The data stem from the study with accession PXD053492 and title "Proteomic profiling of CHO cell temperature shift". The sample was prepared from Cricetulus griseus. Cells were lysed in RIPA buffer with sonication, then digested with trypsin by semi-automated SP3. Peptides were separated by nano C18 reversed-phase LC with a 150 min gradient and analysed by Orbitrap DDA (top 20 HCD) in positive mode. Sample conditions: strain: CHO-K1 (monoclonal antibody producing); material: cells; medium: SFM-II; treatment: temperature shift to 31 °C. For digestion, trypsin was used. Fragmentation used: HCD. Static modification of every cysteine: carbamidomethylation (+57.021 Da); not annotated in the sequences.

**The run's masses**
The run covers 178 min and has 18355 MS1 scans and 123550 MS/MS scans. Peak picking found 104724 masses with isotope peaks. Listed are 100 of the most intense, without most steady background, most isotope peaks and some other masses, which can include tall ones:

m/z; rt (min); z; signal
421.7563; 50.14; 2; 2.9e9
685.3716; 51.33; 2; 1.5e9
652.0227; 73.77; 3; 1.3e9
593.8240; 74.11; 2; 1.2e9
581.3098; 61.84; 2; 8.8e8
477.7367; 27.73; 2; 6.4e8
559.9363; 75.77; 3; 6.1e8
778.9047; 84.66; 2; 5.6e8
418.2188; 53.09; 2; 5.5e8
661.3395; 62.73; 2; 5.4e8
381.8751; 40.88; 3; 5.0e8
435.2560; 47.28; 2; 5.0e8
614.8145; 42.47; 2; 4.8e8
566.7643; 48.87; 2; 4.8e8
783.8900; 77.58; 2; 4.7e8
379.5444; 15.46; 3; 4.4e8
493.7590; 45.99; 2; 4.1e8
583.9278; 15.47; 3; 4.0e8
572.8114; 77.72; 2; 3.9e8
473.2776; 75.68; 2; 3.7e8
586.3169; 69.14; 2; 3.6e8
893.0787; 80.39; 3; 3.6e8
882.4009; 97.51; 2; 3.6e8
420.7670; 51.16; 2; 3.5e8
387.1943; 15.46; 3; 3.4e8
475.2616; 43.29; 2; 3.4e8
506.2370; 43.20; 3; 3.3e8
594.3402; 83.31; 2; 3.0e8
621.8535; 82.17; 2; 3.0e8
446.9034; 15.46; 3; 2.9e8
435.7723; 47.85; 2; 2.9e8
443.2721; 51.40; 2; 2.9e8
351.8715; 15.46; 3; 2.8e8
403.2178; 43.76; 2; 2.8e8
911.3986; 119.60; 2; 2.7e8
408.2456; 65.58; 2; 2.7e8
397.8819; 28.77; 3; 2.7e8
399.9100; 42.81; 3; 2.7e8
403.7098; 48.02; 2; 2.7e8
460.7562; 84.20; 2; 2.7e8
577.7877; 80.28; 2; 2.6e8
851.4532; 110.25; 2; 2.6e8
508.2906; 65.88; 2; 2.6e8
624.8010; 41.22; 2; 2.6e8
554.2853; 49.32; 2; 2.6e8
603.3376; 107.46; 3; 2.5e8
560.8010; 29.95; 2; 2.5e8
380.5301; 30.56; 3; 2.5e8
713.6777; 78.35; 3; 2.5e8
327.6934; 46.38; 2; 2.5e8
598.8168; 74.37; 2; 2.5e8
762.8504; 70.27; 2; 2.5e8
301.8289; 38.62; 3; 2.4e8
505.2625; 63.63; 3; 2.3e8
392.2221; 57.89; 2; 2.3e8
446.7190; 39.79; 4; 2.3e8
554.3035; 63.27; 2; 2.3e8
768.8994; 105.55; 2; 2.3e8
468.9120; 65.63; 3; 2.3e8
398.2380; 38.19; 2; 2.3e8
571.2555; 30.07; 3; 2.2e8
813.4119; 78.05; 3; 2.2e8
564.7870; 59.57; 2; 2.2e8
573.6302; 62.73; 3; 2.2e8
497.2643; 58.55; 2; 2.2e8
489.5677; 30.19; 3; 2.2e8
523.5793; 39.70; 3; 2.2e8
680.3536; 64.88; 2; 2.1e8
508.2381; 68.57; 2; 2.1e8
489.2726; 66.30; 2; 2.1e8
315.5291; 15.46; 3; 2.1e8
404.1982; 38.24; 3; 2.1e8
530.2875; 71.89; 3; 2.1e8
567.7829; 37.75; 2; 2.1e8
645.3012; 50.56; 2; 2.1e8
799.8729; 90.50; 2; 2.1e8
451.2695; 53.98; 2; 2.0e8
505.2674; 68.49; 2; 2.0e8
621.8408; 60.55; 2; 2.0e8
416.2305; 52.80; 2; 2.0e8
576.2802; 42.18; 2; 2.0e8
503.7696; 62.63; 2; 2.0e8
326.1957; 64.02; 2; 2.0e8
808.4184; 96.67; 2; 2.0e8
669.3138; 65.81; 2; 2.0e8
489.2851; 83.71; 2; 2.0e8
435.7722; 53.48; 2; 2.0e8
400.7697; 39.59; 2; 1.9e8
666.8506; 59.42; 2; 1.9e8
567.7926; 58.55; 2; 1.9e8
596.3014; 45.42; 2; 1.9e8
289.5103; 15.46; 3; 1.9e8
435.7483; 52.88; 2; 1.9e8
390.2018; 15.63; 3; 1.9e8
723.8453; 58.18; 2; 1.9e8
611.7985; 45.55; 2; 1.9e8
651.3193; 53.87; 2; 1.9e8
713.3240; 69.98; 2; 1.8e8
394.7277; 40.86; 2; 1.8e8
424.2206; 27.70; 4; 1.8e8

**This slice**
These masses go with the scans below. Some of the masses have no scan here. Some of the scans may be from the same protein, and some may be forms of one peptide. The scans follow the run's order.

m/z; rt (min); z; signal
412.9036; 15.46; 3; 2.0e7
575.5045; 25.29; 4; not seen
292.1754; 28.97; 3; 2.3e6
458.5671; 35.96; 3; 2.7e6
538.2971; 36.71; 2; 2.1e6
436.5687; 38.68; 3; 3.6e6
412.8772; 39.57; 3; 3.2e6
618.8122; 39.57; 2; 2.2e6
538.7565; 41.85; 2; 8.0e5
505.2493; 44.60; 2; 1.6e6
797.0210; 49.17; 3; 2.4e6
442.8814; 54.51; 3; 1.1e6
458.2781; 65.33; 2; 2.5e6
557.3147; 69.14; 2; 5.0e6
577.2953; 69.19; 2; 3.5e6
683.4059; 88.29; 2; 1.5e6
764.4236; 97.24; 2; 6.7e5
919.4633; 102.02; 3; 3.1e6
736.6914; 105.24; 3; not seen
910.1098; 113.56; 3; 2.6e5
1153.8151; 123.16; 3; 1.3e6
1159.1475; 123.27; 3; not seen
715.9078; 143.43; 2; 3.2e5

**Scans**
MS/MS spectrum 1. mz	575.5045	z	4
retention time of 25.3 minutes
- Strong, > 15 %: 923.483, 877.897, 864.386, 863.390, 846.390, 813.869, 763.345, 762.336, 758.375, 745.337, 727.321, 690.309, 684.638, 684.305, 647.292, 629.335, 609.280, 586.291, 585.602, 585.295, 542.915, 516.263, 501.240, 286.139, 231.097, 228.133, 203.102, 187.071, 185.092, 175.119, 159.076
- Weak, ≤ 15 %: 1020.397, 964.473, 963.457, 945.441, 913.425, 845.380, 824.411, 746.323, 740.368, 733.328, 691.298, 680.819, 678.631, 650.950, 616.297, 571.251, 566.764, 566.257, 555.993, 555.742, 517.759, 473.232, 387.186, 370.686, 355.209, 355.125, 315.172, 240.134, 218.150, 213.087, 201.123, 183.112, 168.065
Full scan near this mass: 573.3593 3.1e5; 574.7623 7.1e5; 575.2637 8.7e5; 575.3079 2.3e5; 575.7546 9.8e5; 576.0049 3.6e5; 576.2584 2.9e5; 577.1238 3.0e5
Top hit: TEENAGAHEEAESSVEKPNDR
Match probability: 99%
Protein: ATP-dependent RNA helicase (Ddx18, A0A9J7JSD0)
Fragment matches: 203.102 = a2; 690.309 = y19^3; 501.240 = y4; 231.097 = b2; 647.292 = y18^3; 609.280 = y17^3; 758.375 = y6; 745.337 = y13^2; 585.602 = y16^3; 813.869 = y14^2; 516.263 = y9^2; 629.335 = y5; 877.897 = y16^2; 175.119 = y1; 542.915 = y14^3; 370.686 = y6-H2O^2; 733.328 = y20^3; 680.819 = y12^2; 913.425 = y17^2; 213.087 = b2-H2O; 616.297 = y11^2; 315.172 = y5^2; 571.251 = parent-NH3^4; 740.368 = y6-H2O

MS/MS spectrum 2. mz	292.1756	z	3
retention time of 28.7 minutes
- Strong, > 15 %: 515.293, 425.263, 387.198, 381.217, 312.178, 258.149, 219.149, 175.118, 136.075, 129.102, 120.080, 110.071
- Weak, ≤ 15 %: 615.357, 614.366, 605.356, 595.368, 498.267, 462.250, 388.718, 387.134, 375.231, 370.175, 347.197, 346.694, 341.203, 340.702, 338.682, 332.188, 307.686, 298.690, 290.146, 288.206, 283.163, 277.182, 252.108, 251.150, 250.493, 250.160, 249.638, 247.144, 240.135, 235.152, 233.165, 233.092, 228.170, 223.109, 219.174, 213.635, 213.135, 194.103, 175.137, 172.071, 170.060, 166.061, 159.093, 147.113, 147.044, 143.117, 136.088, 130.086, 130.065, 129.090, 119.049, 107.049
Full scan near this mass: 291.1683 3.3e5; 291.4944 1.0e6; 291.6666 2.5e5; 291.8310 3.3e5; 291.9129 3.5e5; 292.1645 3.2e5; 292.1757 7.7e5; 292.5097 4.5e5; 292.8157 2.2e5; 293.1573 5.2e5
Top hit: IFVKPDR
Match probability: 99%
Protein: Large ribosomal subunit protein uL11m (Mrpl11, G3I2H2)
Fragment matches: 387.198 = y3; 120.080 = immonium F; 515.293 = y4; 175.118 = y1; 219.149 = int FV-CO; 381.217 = y6^2; 258.149 = y4^2; 614.366 = y5; 247.144 = int FV; 233.165 = a2; 249.638 = y4-NH3^2; 307.686 = y5^2; 290.146 = y2; 228.170 = int VK; 194.103 = y3^2; 498.267 = y4-NH3; 370.175 = y3-NH3

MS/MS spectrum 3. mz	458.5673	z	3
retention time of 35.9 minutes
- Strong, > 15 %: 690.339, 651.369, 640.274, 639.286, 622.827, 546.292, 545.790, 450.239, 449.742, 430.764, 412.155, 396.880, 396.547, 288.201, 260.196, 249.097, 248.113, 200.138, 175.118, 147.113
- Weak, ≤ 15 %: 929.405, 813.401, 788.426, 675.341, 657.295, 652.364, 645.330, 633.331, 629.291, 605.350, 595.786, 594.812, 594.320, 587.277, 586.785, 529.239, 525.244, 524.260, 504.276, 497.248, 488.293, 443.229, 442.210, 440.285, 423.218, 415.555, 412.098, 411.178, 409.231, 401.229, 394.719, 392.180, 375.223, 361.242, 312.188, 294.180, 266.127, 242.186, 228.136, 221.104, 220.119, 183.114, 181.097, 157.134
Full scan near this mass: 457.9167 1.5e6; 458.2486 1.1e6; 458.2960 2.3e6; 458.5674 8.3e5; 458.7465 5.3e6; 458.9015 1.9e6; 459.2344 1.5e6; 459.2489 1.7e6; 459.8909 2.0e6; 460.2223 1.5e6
Top hit: (ac)-SGPDDVRPVPHR
Match probability: 90%
Protein: Cyclin-dependent kinase inhibitor 1 (Cdkn1a, A0A9J7H8C1)
Fragment matches: 430.764 = y7^2; 546.292 = y9^2 isotope; 545.790 = y9^2; 175.118 = y1; 396.880 = y10^3 isotope; 622.827 = y11^2; 396.547 = y10^3; 605.350 = y5; 594.320 = y10^2; 415.555 = y11^3; 409.231 = y3

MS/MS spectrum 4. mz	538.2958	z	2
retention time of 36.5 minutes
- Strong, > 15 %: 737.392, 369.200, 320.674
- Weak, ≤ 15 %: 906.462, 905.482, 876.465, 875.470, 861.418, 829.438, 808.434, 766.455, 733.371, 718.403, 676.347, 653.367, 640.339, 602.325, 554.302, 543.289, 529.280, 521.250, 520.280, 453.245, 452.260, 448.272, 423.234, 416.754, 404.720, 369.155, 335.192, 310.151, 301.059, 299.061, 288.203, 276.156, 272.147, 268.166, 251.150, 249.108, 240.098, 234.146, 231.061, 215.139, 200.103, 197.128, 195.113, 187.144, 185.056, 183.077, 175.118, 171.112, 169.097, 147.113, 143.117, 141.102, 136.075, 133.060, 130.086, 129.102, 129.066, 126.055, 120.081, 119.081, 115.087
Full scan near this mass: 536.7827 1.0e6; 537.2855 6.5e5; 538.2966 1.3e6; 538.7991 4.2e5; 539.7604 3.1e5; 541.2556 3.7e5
Top hit: AVPAPPPSSPR
Match probability: 99%
Protein: Serine protease HTRA2, mitochondrial (Htra2, G3I7U9)
Fragment matches: 369.200 = y7^2; 737.392 = y7; 320.674 = y6^2; 169.097 = int PA; 640.339 = y6; 143.117 = a2; 141.102 = int PA-CO; 453.245 = y9^2; 175.118 = y1; 543.289 = y5; 905.482 = y9; 171.112 = b2; 808.434 = y8; 272.147 = y5^2; 268.166 = b3; 195.113 = int PP; 197.128 = int VP; 404.720 = y8^2

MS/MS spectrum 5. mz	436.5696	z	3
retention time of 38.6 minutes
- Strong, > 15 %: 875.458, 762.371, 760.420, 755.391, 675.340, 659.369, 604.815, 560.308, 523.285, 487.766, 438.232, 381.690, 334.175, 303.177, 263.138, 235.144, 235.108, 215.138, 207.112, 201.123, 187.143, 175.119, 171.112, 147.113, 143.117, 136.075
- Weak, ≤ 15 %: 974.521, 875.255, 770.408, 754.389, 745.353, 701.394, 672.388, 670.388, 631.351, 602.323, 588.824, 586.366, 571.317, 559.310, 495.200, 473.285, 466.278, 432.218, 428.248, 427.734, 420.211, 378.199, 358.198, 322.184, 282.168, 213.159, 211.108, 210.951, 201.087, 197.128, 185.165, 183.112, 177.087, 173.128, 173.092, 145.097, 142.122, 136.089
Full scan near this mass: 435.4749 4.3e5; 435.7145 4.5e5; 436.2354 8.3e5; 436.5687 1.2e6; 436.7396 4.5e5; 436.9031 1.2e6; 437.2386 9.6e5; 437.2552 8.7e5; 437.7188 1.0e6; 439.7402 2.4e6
Top hit: VYAVLSDKEQR
Match probability: 99%
Protein: DnaJ homolog subfamily C member 9 (Dnajc9, A0A8C2LBF6)
Fragment matches: 136.075 = immonium Y; 762.371 = y6; 235.144 = a2; 875.458 = y7; 523.285 = y9^2; 143.117 = int AV-CO; 438.232 = y7^2; 560.308 = y4; 235.108 = int YA; 487.766 = y8^2; 604.815 = y10^2; 171.112 = int AV; 175.119 = y1; 381.690 = y6^2; 207.112 = int YA-CO; 675.340 = y5; 303.177 = y2; 263.138 = b2; 334.175 = b3; 201.123 = int LS; 183.112 = int LS-H2O; 974.521 = y8; 185.165 = int VL-CO; 173.128 = int LS-CO; 432.218 = y3; 213.159 = int VL; 745.353 = y6-NH3

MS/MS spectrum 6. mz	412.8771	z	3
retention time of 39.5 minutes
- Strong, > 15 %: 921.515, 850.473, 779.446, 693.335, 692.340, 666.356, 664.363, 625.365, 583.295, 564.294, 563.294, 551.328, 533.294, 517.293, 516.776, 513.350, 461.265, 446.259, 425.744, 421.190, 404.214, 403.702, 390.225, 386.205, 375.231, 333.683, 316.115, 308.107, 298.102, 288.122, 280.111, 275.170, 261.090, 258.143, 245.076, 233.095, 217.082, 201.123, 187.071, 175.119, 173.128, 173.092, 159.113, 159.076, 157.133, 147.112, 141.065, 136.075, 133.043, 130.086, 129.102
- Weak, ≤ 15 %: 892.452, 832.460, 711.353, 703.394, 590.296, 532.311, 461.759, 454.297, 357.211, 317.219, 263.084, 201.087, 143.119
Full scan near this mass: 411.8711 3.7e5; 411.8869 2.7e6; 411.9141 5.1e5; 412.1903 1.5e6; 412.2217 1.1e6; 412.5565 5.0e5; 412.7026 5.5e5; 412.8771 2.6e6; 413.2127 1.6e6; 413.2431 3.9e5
Top hit: ADEAALDHPGLK
Match probability: 99%
Protein: COMM domain-containing protein 3 (LOC100754672, A0A3L7I2B0)
Fragment matches: 129.102 = y1-H2O; 666.356 = y6; 147.112 = y1; 159.076 = a2; 779.446 = y7; 425.744 = y8^2; 187.071 = b2; 850.473 = y8; 130.086 = y1-NH3; 516.776 = y10-H2O^2; 551.328 = y5; 316.115 = b3; 921.515 = y9; 390.225 = y7^2; 333.683 = y6^2; 288.122 = a3; 461.265 = y9^2; 159.113 = y3^2; 583.295 = y11^2; 298.102 = b3-H2O; 317.219 = y3; 832.460 = y8-H2O

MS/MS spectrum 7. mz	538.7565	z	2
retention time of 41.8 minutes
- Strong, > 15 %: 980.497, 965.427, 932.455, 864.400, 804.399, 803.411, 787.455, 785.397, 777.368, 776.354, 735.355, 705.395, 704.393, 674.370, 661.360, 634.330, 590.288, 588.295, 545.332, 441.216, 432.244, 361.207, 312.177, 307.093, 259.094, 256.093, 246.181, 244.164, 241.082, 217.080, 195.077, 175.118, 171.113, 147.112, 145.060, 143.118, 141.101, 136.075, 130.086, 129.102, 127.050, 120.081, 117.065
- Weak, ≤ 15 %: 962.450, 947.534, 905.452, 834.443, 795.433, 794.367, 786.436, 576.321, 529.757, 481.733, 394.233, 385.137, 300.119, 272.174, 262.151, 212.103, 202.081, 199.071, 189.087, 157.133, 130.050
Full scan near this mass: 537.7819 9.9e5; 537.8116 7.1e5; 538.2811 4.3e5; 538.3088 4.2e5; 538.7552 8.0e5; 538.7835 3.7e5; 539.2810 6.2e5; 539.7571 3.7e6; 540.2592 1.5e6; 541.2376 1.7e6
Top hit: GSEEELADVK
Match probability: 99%
Protein: DnaJ homolog subfamily C member 9 (Dnajc9, A0A8C2LBF6)
Fragment matches: 129.102 = y1-H2O; 803.411 = y7; 246.181 = y2; 674.370 = y6; 147.112 = y1; 432.244 = y4; 545.332 = y5; 256.093 = b3-H2O; 127.050 = b2-H2O; 145.060 = b2; 117.065 = a2; 932.455 = y8; 130.086 = y1-NH3; 361.207 = y3; 785.397 = y7-H2O; 529.757 = parent-H2O^2; 385.137 = b4-H2O

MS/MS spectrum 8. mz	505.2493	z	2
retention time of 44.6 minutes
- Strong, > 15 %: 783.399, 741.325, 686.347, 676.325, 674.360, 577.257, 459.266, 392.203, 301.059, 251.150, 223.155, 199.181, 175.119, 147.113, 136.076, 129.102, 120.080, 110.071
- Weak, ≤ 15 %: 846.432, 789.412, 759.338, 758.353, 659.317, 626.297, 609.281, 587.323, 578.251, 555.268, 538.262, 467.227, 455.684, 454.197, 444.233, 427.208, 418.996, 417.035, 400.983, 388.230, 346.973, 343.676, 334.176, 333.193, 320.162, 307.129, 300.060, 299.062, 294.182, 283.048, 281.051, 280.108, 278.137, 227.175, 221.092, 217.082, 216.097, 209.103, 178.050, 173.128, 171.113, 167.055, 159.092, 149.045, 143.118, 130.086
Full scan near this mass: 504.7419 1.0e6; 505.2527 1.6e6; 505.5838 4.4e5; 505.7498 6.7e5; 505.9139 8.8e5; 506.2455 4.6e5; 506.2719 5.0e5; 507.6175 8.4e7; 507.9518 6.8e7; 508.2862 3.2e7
Top hit: YGLVSEEGR
Match probability: 99%
Protein: Rho guanine nucleotide exchange factor 12 (H671_4g13247, A0A061I7K2)
Fragment matches: 577.257 = y5; 136.076 = immonium Y; 676.325 = y6; 175.119 = y1; 846.432 = y8; 334.176 = b3; 221.092 = b2; 789.412 = y7

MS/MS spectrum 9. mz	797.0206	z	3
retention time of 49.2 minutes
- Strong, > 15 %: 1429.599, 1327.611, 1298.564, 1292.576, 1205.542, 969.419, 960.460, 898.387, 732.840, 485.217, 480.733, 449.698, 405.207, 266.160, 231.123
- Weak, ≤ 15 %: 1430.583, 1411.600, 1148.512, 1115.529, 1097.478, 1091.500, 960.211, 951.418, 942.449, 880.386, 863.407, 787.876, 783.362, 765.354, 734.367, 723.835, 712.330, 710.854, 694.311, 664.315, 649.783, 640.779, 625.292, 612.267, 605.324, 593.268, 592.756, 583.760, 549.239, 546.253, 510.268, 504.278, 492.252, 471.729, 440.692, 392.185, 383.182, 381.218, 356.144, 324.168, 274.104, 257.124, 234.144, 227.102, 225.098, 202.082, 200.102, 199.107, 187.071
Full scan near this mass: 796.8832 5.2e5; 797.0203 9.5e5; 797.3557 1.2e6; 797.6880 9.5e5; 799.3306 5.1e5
Top hit: HSVSVDSADAQSGGMPEETVGNSK
Match probability: 99%
Protein: ATP-dependent RNA helicase (Ddx18, A0A9J7JSD0)
Fragment matches: 960.460 = y9; 480.733 = y9^2; 898.387 = b9; 1292.576 = y13; 1205.542 = y12; 969.419 = b10; 1298.564 = b14; 1429.599 = b15; 405.207 = y4; 449.698 = b9^2; 485.217 = b10^2; 1097.478 = b11; 1148.512 = y11; 625.292 = b6; 783.362 = b8; 605.324 = y6; 734.367 = y7; 504.278 = y5; 383.182 = b8-H2O^2; 649.783 = b14^2; 863.407 = y8; 612.267 = b13-H2O^2; 510.268 = b5; 592.756 = b12^2; 356.144 = int PEE; 942.449 = y9-H2O; 765.354 = b8-H2O; 234.144 = y2; 712.330 = b7; 202.082 = int NS; 640.779 = b14-H2O^2; 583.760 = b12-H2O^2; 1091.500 = y10; 225.098 = b2; 200.102 = int AQ; 440.692 = b9-H2O^2; 694.311 = b7-H2O; 492.252 = b5-H2O; 227.102 = int PE; 1411.600 = b15-H2O; 880.386 = b9-H2O; 274.104 = int DSA; 199.107 = int PE-CO; 951.418 = b10-H2O; 471.729 = y9-H2O^2; 546.253 = y10^2; 392.185 = b8^2; 549.239 = b11^2; 187.071 = int AD; 324.168 = b3

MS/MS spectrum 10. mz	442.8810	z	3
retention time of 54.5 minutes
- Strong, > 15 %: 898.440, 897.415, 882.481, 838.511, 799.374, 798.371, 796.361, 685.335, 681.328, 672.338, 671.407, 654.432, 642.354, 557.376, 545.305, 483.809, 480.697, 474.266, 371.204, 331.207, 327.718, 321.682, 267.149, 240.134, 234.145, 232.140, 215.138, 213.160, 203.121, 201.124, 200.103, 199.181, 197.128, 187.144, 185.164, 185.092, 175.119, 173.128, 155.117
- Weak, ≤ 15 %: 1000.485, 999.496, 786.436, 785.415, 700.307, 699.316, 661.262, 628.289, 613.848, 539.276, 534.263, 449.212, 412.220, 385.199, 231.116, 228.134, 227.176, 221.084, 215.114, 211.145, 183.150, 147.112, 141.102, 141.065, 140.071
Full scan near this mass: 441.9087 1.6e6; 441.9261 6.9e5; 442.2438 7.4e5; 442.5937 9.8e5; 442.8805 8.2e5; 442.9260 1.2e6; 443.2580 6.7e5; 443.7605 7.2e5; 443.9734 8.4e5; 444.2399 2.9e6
Top hit: QTSLTDFYHSK
Match probability: 90%
Protein: Cyclin-dependent kinase inhibitor 1 (Cdkn1a, A0A9J7H8C1)
Fragment matches: 371.204 = y3; 897.415 = y7; 796.361 = y6; 234.145 = y2; 681.328 = y5; 147.112 = y1; 449.212 = y7^2; 534.263 = y4; 628.289 = b6-H2O; 412.220 = b4-H2O
Apparently also in the isolation window: VMEKPSPLLVGR (3+, m/z 442.59): 175.119 = y1; 231.116 = b2; 232.140 = y2; 331.207 = y3; 557.376 = y5; 654.432 = y6; 672.338 = b6; 838.511 = y8

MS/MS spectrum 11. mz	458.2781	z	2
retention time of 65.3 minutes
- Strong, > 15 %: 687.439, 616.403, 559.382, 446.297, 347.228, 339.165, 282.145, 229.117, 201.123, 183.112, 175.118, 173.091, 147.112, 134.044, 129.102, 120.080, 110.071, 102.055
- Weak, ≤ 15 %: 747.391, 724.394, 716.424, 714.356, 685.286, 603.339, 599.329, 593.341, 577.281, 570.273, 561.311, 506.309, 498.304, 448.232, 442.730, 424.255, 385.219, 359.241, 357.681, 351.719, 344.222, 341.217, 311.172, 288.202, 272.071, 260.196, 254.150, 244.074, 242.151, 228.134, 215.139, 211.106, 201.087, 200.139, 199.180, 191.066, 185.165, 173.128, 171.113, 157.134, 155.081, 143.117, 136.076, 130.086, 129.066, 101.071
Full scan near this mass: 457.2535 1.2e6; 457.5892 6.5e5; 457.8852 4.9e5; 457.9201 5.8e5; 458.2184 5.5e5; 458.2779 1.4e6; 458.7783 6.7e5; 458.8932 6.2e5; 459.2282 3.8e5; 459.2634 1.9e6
Top hit: EVAGLVSLK
Match probability: 99%
Protein: Large ribosomal subunit protein uL11m (Mrpl11, G3I2H2)
Fragment matches: 201.123 = a2; 687.439 = y7; 616.403 = y6; 347.228 = y3; 446.297 = y4; 129.102 = y1-H2O; 147.112 = y1; 102.055 = a1; 282.145 = b3-H2O; 559.382 = y5; 229.117 = b2; 339.165 = b4-H2O; 143.117 = int VA-CO; 129.066 = int AG; 260.196 = y2; 211.106 = b2-H2O; 228.134 = int VAG; 242.151 = int AGL; 171.113 = int VA; 344.222 = y7^2; 130.086 = y1-NH3; 215.139 = y4-NH3^2; 341.217 = int VAGL; 101.071 = int AG-CO
Apparently also in the isolation window: KYDYDPSFAIR (3+, m/z 458.89): 175.118 = y1; 288.202 = y2; 359.241 = y3; 506.309 = y4; 593.341 = y5; 685.286 = b5

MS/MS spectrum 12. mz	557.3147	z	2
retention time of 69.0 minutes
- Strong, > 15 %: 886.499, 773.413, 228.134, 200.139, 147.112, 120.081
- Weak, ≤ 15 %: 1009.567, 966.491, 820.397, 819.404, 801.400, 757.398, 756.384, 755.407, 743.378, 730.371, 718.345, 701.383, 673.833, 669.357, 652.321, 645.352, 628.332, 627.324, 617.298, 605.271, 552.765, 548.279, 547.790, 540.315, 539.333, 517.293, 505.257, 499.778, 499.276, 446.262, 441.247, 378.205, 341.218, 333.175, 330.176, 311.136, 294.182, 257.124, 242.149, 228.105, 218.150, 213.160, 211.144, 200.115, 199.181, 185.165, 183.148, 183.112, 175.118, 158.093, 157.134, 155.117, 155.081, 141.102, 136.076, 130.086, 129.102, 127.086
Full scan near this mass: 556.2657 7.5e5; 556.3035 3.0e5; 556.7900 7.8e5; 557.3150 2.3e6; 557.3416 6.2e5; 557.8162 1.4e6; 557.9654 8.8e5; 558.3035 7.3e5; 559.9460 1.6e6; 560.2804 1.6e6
Top hit: NIIQQAIDAK
Match probability: 99%
Protein: DnaJ homolog subfamily C member 9 (Dnajc9, A0A8C2LBF6)
Fragment matches: 200.139 = a2; 886.499 = y8; 228.134 = b2; 773.413 = y7; 147.112 = y1; 756.384 = y7-NH3; 645.352 = y6; 129.102 = y1-H2O; 333.175 = y3; 218.150 = y2; 517.293 = y5; 130.086 = y1-NH3; 755.407 = y7-H2O; 441.247 = int IQQA; 628.332 = y6-NH3; 242.149 = int IQ; 341.218 = b3; 446.262 = y4; 378.205 = y7-H2O^2; 257.124 = int QQ

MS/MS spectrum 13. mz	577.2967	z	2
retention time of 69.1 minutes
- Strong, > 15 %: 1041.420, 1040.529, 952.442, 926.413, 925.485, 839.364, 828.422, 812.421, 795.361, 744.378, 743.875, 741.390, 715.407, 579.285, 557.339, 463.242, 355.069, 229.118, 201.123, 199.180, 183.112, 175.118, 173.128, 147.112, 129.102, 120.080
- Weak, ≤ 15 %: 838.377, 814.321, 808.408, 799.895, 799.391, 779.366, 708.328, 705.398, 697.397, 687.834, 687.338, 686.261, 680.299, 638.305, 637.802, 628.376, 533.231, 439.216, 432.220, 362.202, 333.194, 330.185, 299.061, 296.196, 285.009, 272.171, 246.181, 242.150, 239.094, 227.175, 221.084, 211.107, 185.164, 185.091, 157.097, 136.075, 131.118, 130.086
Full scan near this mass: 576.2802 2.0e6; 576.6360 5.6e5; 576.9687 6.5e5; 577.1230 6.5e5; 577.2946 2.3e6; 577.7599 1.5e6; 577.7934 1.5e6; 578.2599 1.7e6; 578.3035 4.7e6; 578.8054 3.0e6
Top hit: EVPSYNAFVK
Match probability: 99%
Protein: DnaJ homolog subfamily C member 9 (Dnajc9, A0A8C2LBF6)
Fragment matches: 201.123 = a2; 463.242 = y8^2; 229.118 = b2; 828.422 = y7; 129.102 = y1-H2O; 120.080 = immonium F; 741.390 = y6; 147.112 = y1; 680.299 = int PSYNAF; 136.075 = immonium Y; 130.086 = y1-NH3; 533.231 = int PSYNA; 211.107 = b2-H2O; 246.181 = y2
Apparently also in the isolation window: LDMSEFQER (2+, m/z 577.76): 175.118 = y1; 432.220 = y3; 579.285 = y4; 708.328 = y5; 795.361 = y6; 1041.420 = y8

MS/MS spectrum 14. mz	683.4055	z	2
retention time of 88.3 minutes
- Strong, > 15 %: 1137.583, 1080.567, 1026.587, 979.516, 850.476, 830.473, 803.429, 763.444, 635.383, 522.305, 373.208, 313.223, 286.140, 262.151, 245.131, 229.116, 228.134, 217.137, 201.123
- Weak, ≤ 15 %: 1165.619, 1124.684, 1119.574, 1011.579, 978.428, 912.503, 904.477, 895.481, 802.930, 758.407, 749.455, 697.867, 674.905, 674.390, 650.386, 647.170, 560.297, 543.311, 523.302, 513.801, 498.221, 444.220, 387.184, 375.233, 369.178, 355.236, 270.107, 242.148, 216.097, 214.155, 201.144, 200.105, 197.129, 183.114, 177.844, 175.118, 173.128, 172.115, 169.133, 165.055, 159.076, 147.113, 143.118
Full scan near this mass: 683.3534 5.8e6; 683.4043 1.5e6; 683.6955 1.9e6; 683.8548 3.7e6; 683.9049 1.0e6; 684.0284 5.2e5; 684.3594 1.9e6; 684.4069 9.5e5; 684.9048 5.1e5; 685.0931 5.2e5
Top hit: QLLVQQLGLPEK
Match probability: 90%
Protein: Rho guanine nucleotide exchange factor 12 (H671_4g13247, A0A061I7K2)
Fragment matches: 373.208 = y3; 214.155 = a2; 242.148 = b2; 147.113 = y1; 912.503 = y8; 1011.579 = y9; 674.390 = parent-H2O^2; 1124.684 = y10; 674.905 = parent-NH3^2; 355.236 = b3; 895.481 = y8-NH3; 543.311 = y5
Apparently also in the isolation window: DLGTESQIFISR (2+, m/z 683.35): 175.118 = y1; 229.116 = b2; 262.151 = y2; 286.140 = b3; 375.233 = y3; 387.184 = b4; 522.305 = y4; 635.383 = y5; 763.444 = y6; 850.476 = y7; 979.516 = y8; 1080.567 = y9; 1137.583 = y10

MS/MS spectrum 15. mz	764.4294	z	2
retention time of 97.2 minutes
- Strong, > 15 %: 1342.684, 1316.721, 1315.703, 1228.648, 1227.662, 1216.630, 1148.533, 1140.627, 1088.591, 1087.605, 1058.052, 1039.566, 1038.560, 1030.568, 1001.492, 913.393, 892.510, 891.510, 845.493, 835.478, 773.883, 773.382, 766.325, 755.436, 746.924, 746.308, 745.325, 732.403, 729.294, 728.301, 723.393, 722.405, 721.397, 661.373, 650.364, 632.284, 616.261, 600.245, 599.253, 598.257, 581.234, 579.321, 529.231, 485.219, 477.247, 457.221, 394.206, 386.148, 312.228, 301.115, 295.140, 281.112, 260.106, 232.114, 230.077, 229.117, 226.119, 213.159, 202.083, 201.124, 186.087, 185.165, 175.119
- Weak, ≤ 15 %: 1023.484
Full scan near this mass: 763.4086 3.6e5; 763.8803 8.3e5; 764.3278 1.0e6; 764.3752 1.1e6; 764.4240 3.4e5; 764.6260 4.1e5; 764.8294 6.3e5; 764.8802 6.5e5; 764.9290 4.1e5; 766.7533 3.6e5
Top hit: VIVEGGGALAALQAMK
Match probability: 99%
Protein: Armadillo repeat-containing protein 6 (Armc6, A0A9J7J5U2)
Fragment matches: 213.159 = b2; 185.165 = a2; 1087.605 = y12; 755.436 = parent-H2O^2; 1216.630 = y13; 732.403 = y7; 1030.568 = y11; 845.493 = y8; 312.228 = b3; 1315.703 = y14; 477.247 = y4; 661.373 = y6
Apparently also in the isolation window: ANDSTFGLAAGVFTR (2+, m/z 763.88): 175.119 = y1; 186.087 = b2; 301.115 = b3; 579.321 = y5; 650.364 = y6; 721.397 = y7; 891.510 = y9

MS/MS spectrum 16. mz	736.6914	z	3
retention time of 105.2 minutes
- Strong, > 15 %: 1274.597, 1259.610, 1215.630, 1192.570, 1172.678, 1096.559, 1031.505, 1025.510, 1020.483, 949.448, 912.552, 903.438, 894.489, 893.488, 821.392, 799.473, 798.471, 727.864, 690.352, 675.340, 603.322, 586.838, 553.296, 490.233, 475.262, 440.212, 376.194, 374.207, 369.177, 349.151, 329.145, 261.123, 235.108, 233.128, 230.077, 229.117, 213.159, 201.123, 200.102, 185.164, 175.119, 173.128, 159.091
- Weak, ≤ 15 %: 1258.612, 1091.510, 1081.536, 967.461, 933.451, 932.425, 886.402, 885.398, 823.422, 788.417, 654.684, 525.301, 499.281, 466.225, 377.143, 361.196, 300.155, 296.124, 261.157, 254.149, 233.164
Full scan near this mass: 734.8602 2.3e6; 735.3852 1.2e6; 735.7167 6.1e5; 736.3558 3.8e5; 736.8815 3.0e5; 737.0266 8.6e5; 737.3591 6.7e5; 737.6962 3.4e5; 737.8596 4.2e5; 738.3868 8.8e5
Top hit: GGDFLEGNIITAAQMSQVNSR
Match probability: 99%
Protein: Acyl-coenzyme A oxidase (Acox1, A0A8C2MAW5)
Fragment matches: 690.352 = y6; 821.392 = y7; 949.448 = y8; 1259.610 = b13; 1192.570 = y11; 603.322 = y5; 1020.483 = y9; 475.262 = y4; 376.194 = y3; 230.077 = b3; 490.233 = b5; 349.151 = a4; 175.119 = y1; 300.155 = int LEG; 886.402 = b9-NH3; 885.398 = b9-H2O; 1091.510 = y10; 932.425 = y8-NH3; 377.143 = b4; 466.225 = y8-H2O^2

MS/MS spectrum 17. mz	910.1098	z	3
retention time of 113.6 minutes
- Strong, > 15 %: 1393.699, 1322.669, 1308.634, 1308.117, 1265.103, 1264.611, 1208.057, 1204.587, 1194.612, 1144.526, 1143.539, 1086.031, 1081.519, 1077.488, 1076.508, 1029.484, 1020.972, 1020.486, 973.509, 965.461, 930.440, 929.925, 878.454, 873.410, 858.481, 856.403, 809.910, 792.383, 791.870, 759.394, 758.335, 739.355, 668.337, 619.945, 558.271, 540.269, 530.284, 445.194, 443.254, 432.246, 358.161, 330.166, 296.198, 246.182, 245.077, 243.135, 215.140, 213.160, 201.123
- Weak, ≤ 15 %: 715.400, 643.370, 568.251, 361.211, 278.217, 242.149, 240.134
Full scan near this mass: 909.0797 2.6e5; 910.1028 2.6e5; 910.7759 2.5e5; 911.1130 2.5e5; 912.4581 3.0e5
Relative to scan 7, this peptide measures about 1651.81 Da heavier. Recurring here: that scan's y2, y3 and y4.
Top hit: ISLEDIQAFENTYKGSEEELADVK
Match probability: 99%
Protein: DnaJ homolog subfamily C member 9 (Dnajc9, A0A8C2LBF6)
Fragment matches: 201.123 = b2; 1029.484 = y18^2; 965.461 = y17^2; 1143.539 = y20^2; 1208.057 = y21^2; 246.182 = y2; 1020.972 = y18-NH3^2; 1265.103 = y22^2 isotope; 296.198 = b3-H2O; 1076.508 = y10; 558.271 = b5; 1086.031 = y19^2; 1308.117 = y23^2; 445.194 = int SLED; 540.269 = b5-H2O; 358.161 = int LED; 929.925 = y16^2; 1204.587 = y11; 432.246 = y4; 856.403 = y15^2; 1264.611 = y22^2; 243.135 = int LE; 330.166 = int SLE; 530.284 = a5; 443.254 = b4; 215.140 = int LE-CO; 791.870 = y14^2; 1020.486 = y18-H2O^2; 245.077 = int ED; 361.211 = y3; 242.149 = int IQ

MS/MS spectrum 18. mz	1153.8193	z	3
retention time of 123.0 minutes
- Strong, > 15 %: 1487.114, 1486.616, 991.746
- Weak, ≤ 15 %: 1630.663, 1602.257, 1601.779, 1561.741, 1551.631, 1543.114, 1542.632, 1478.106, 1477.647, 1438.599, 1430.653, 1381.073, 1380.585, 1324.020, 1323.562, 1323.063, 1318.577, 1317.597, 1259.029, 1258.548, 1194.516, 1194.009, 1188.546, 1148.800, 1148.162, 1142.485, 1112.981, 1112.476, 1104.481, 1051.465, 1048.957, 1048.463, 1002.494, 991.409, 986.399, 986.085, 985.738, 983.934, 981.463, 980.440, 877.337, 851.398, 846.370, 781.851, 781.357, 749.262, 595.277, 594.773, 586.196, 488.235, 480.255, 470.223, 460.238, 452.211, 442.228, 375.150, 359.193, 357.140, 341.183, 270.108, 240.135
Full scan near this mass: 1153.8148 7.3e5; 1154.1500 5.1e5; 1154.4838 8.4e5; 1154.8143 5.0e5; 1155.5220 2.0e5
Top hit: LSGTEPDDEEYQEFEEMLEHAEGAQDFASR
Match probability: 99%
Protein: Clathrin heavy chain (I79_010729, G3HJ89)
Fragment matches: 1486.616 = y25^2; 1194.516 = y20^2 isotope; 470.223 = b5-H2O; 1051.465 = y10; 851.398 = y8; 1188.546 = y11; 488.235 = b5; 1112.981 = y19^2 isotope; 1323.562 = y22^2 isotope; 480.255 = y4; 980.440 = y9; 1478.106 = y25-NH3^2; 1048.957 = y18^2 isotope; 1194.009 = y20^2; 359.193 = b4; 341.183 = b4-H2O; 1317.597 = y12; 375.150 = int SGTE; 1542.632 = y26-NH3^2; 586.196 = int PDDEE; 1430.653 = y13; 460.238 = a5; 983.934 = y17^2; 595.277 = y5; 1323.063 = y22^2; 594.773 = y11^2; 1380.585 = y23^2; 1112.476 = y19^2; 1148.162 = parent-NH3^3; 781.851 = y14^2 isotope; 240.135 = b3-H2O; 1258.548 = y21^2; 1048.463 = y18^2; 781.357 = y14^2; 749.262 = int PDDEEY

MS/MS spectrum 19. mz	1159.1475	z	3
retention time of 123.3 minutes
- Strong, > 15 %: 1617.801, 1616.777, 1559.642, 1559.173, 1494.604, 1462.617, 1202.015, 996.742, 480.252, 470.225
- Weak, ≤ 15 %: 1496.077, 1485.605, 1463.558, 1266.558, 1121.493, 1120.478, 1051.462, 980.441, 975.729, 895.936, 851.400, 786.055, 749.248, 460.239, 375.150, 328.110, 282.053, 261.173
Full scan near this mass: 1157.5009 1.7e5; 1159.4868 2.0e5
Compared with scan 18, the neutral mass is about 15.98 Da heavier. Shared peaks include that scan's y4, y8, y9 and y10. Moved by the same mass, divided by the ion's charge: that scan's y19^2 to 1120.478, y20^2 to 1202.015, y25^2 to 1494.604.
Top hit: LSGTEPDDEEYQEFEEM(ox)LEHAEGAQDFASR
Match probability: 90%
Protein: Clathrin heavy chain (I79_010729, G3HJ89)
Fragment matches: 1494.604 = y25^2; 1202.015 = y20^2; 470.225 = b5-H2O; 480.252 = y4; 851.400 = y8; 980.441 = y9; 1485.605 = y25-H2O^2; 1051.462 = y10; 375.150 = int SGTE; 1120.478 = y19^2; 328.110 = int PDD

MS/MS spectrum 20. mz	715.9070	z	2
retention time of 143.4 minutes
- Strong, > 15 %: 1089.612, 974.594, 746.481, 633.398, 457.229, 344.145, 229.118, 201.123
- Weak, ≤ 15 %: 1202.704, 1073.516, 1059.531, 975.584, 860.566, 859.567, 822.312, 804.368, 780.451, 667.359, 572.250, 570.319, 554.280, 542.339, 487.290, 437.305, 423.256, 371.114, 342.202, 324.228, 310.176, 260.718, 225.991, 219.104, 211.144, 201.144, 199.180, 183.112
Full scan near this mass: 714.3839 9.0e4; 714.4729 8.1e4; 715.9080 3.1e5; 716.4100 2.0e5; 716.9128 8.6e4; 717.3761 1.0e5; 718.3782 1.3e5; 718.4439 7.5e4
Top hit: DLLDDILPLLYK
Match probability: 99%
Protein: Cullin-associated NEDD8-dissociated protein 2 isoform X2 (Cand2, A0A9J7K0A8)
Fragment matches: 201.123 = a2; 229.118 = b2; 633.398 = y5; 1089.612 = y9; 746.481 = y6; 344.145 = int LDD; 974.594 = y8; 457.229 = b4; 1202.704 = y10; 310.176 = y2; 324.228 = int ILP; 211.144 = int LP; 342.202 = b3; 860.566 = y7 isotope; 859.567 = y7; 423.256 = y3; 572.250 = b5; 487.290 = int PLLY

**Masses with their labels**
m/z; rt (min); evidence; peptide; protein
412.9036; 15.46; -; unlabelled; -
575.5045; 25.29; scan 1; TEENAGAHEEAESSVEKPNDR; Ddx18
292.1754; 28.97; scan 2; IFVKPDR; Mrpl11
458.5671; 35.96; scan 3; (ac)-SGPDDVRPVPHR; Cdkn1a
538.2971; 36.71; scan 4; AVPAPPPSSPR; Htra2
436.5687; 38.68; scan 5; VYAVLSDKEQR; Dnajc9
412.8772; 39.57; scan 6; ADEAALDHPGLK; COMM domain-containing protein 3 (A0A3L7I2B0)
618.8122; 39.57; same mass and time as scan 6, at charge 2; ADEAALDHPGLK; COMM domain-containing protein 3 (A0A3L7I2B0)
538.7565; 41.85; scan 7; GSEEELADVK; Dnajc9
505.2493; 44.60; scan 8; YGLVSEEGR; Rho guanine nucleotide exchange factor 12 (A0A061I7K2)
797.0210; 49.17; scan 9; HSVSVDSADAQSGGMPEETVGNSK; Ddx18
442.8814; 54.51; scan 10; QTSLTDFYHSK; Cdkn1a
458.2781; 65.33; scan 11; EVAGLVSLK; Mrpl11
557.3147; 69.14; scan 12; NIIQQAIDAK; Dnajc9
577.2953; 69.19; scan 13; EVPSYNAFVK; Dnajc9
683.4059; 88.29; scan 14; QLLVQQLGLPEK; Rho guanine nucleotide exchange factor 12 (A0A061I7K2)
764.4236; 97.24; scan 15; VIVEGGGALAALQAMK; Armc6
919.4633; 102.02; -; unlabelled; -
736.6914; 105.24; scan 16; GGDFLEGNIITAAQMSQVNSR; Acox1
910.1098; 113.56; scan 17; ISLEDIQAFENTYKGSEEELADVK; Dnajc9
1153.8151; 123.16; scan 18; LSGTEPDDEEYQEFEEMLEHAEGAQDFASR; Clathrin heavy chain (G3HJ89)
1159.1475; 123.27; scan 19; LSGTEPDDEEYQEFEEM(ox)LEHAEGAQDFASR; Clathrin heavy chain (G3HJ89)
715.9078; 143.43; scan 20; DLLDDILPLLYK; Cand2

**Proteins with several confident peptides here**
- Scans 1 and 9: 2 peptides of ATP-dependent RNA helicase (Ddx18, A0A9J7JSD0). These scans cover residues 56-79 and 128-148 of its 657 residues.
- Scans 2 and 11: 2 peptides of Large ribosomal subunit protein uL11m (Mrpl11, G3I2H2). These scans cover residues 70-76 and 107-115 of its 192 residues.
- Scans 3 and 10: 2 peptides of Cyclin-dependent kinase inhibitor 1 (Cdkn1a, A0A9J7H8C1). These scans cover residues 15-26 and 156-166 of its 176 residues.
- Scans 5, 7, 12, 13 and 17: 5 peptides of DnaJ homolog subfamily C member 9 (Dnajc9, A0A8C2LBF6). These scans cover residues 65-75, 108-131 and 161-180 of its 258 residues.
- Scans 8 and 14: 2 peptides of Rho guanine nucleotide exchange factor 12 (H671_4g13247, A0A061I7K2). These scans cover residues 1261-1272 and 1284-1292 of its 1625 residues.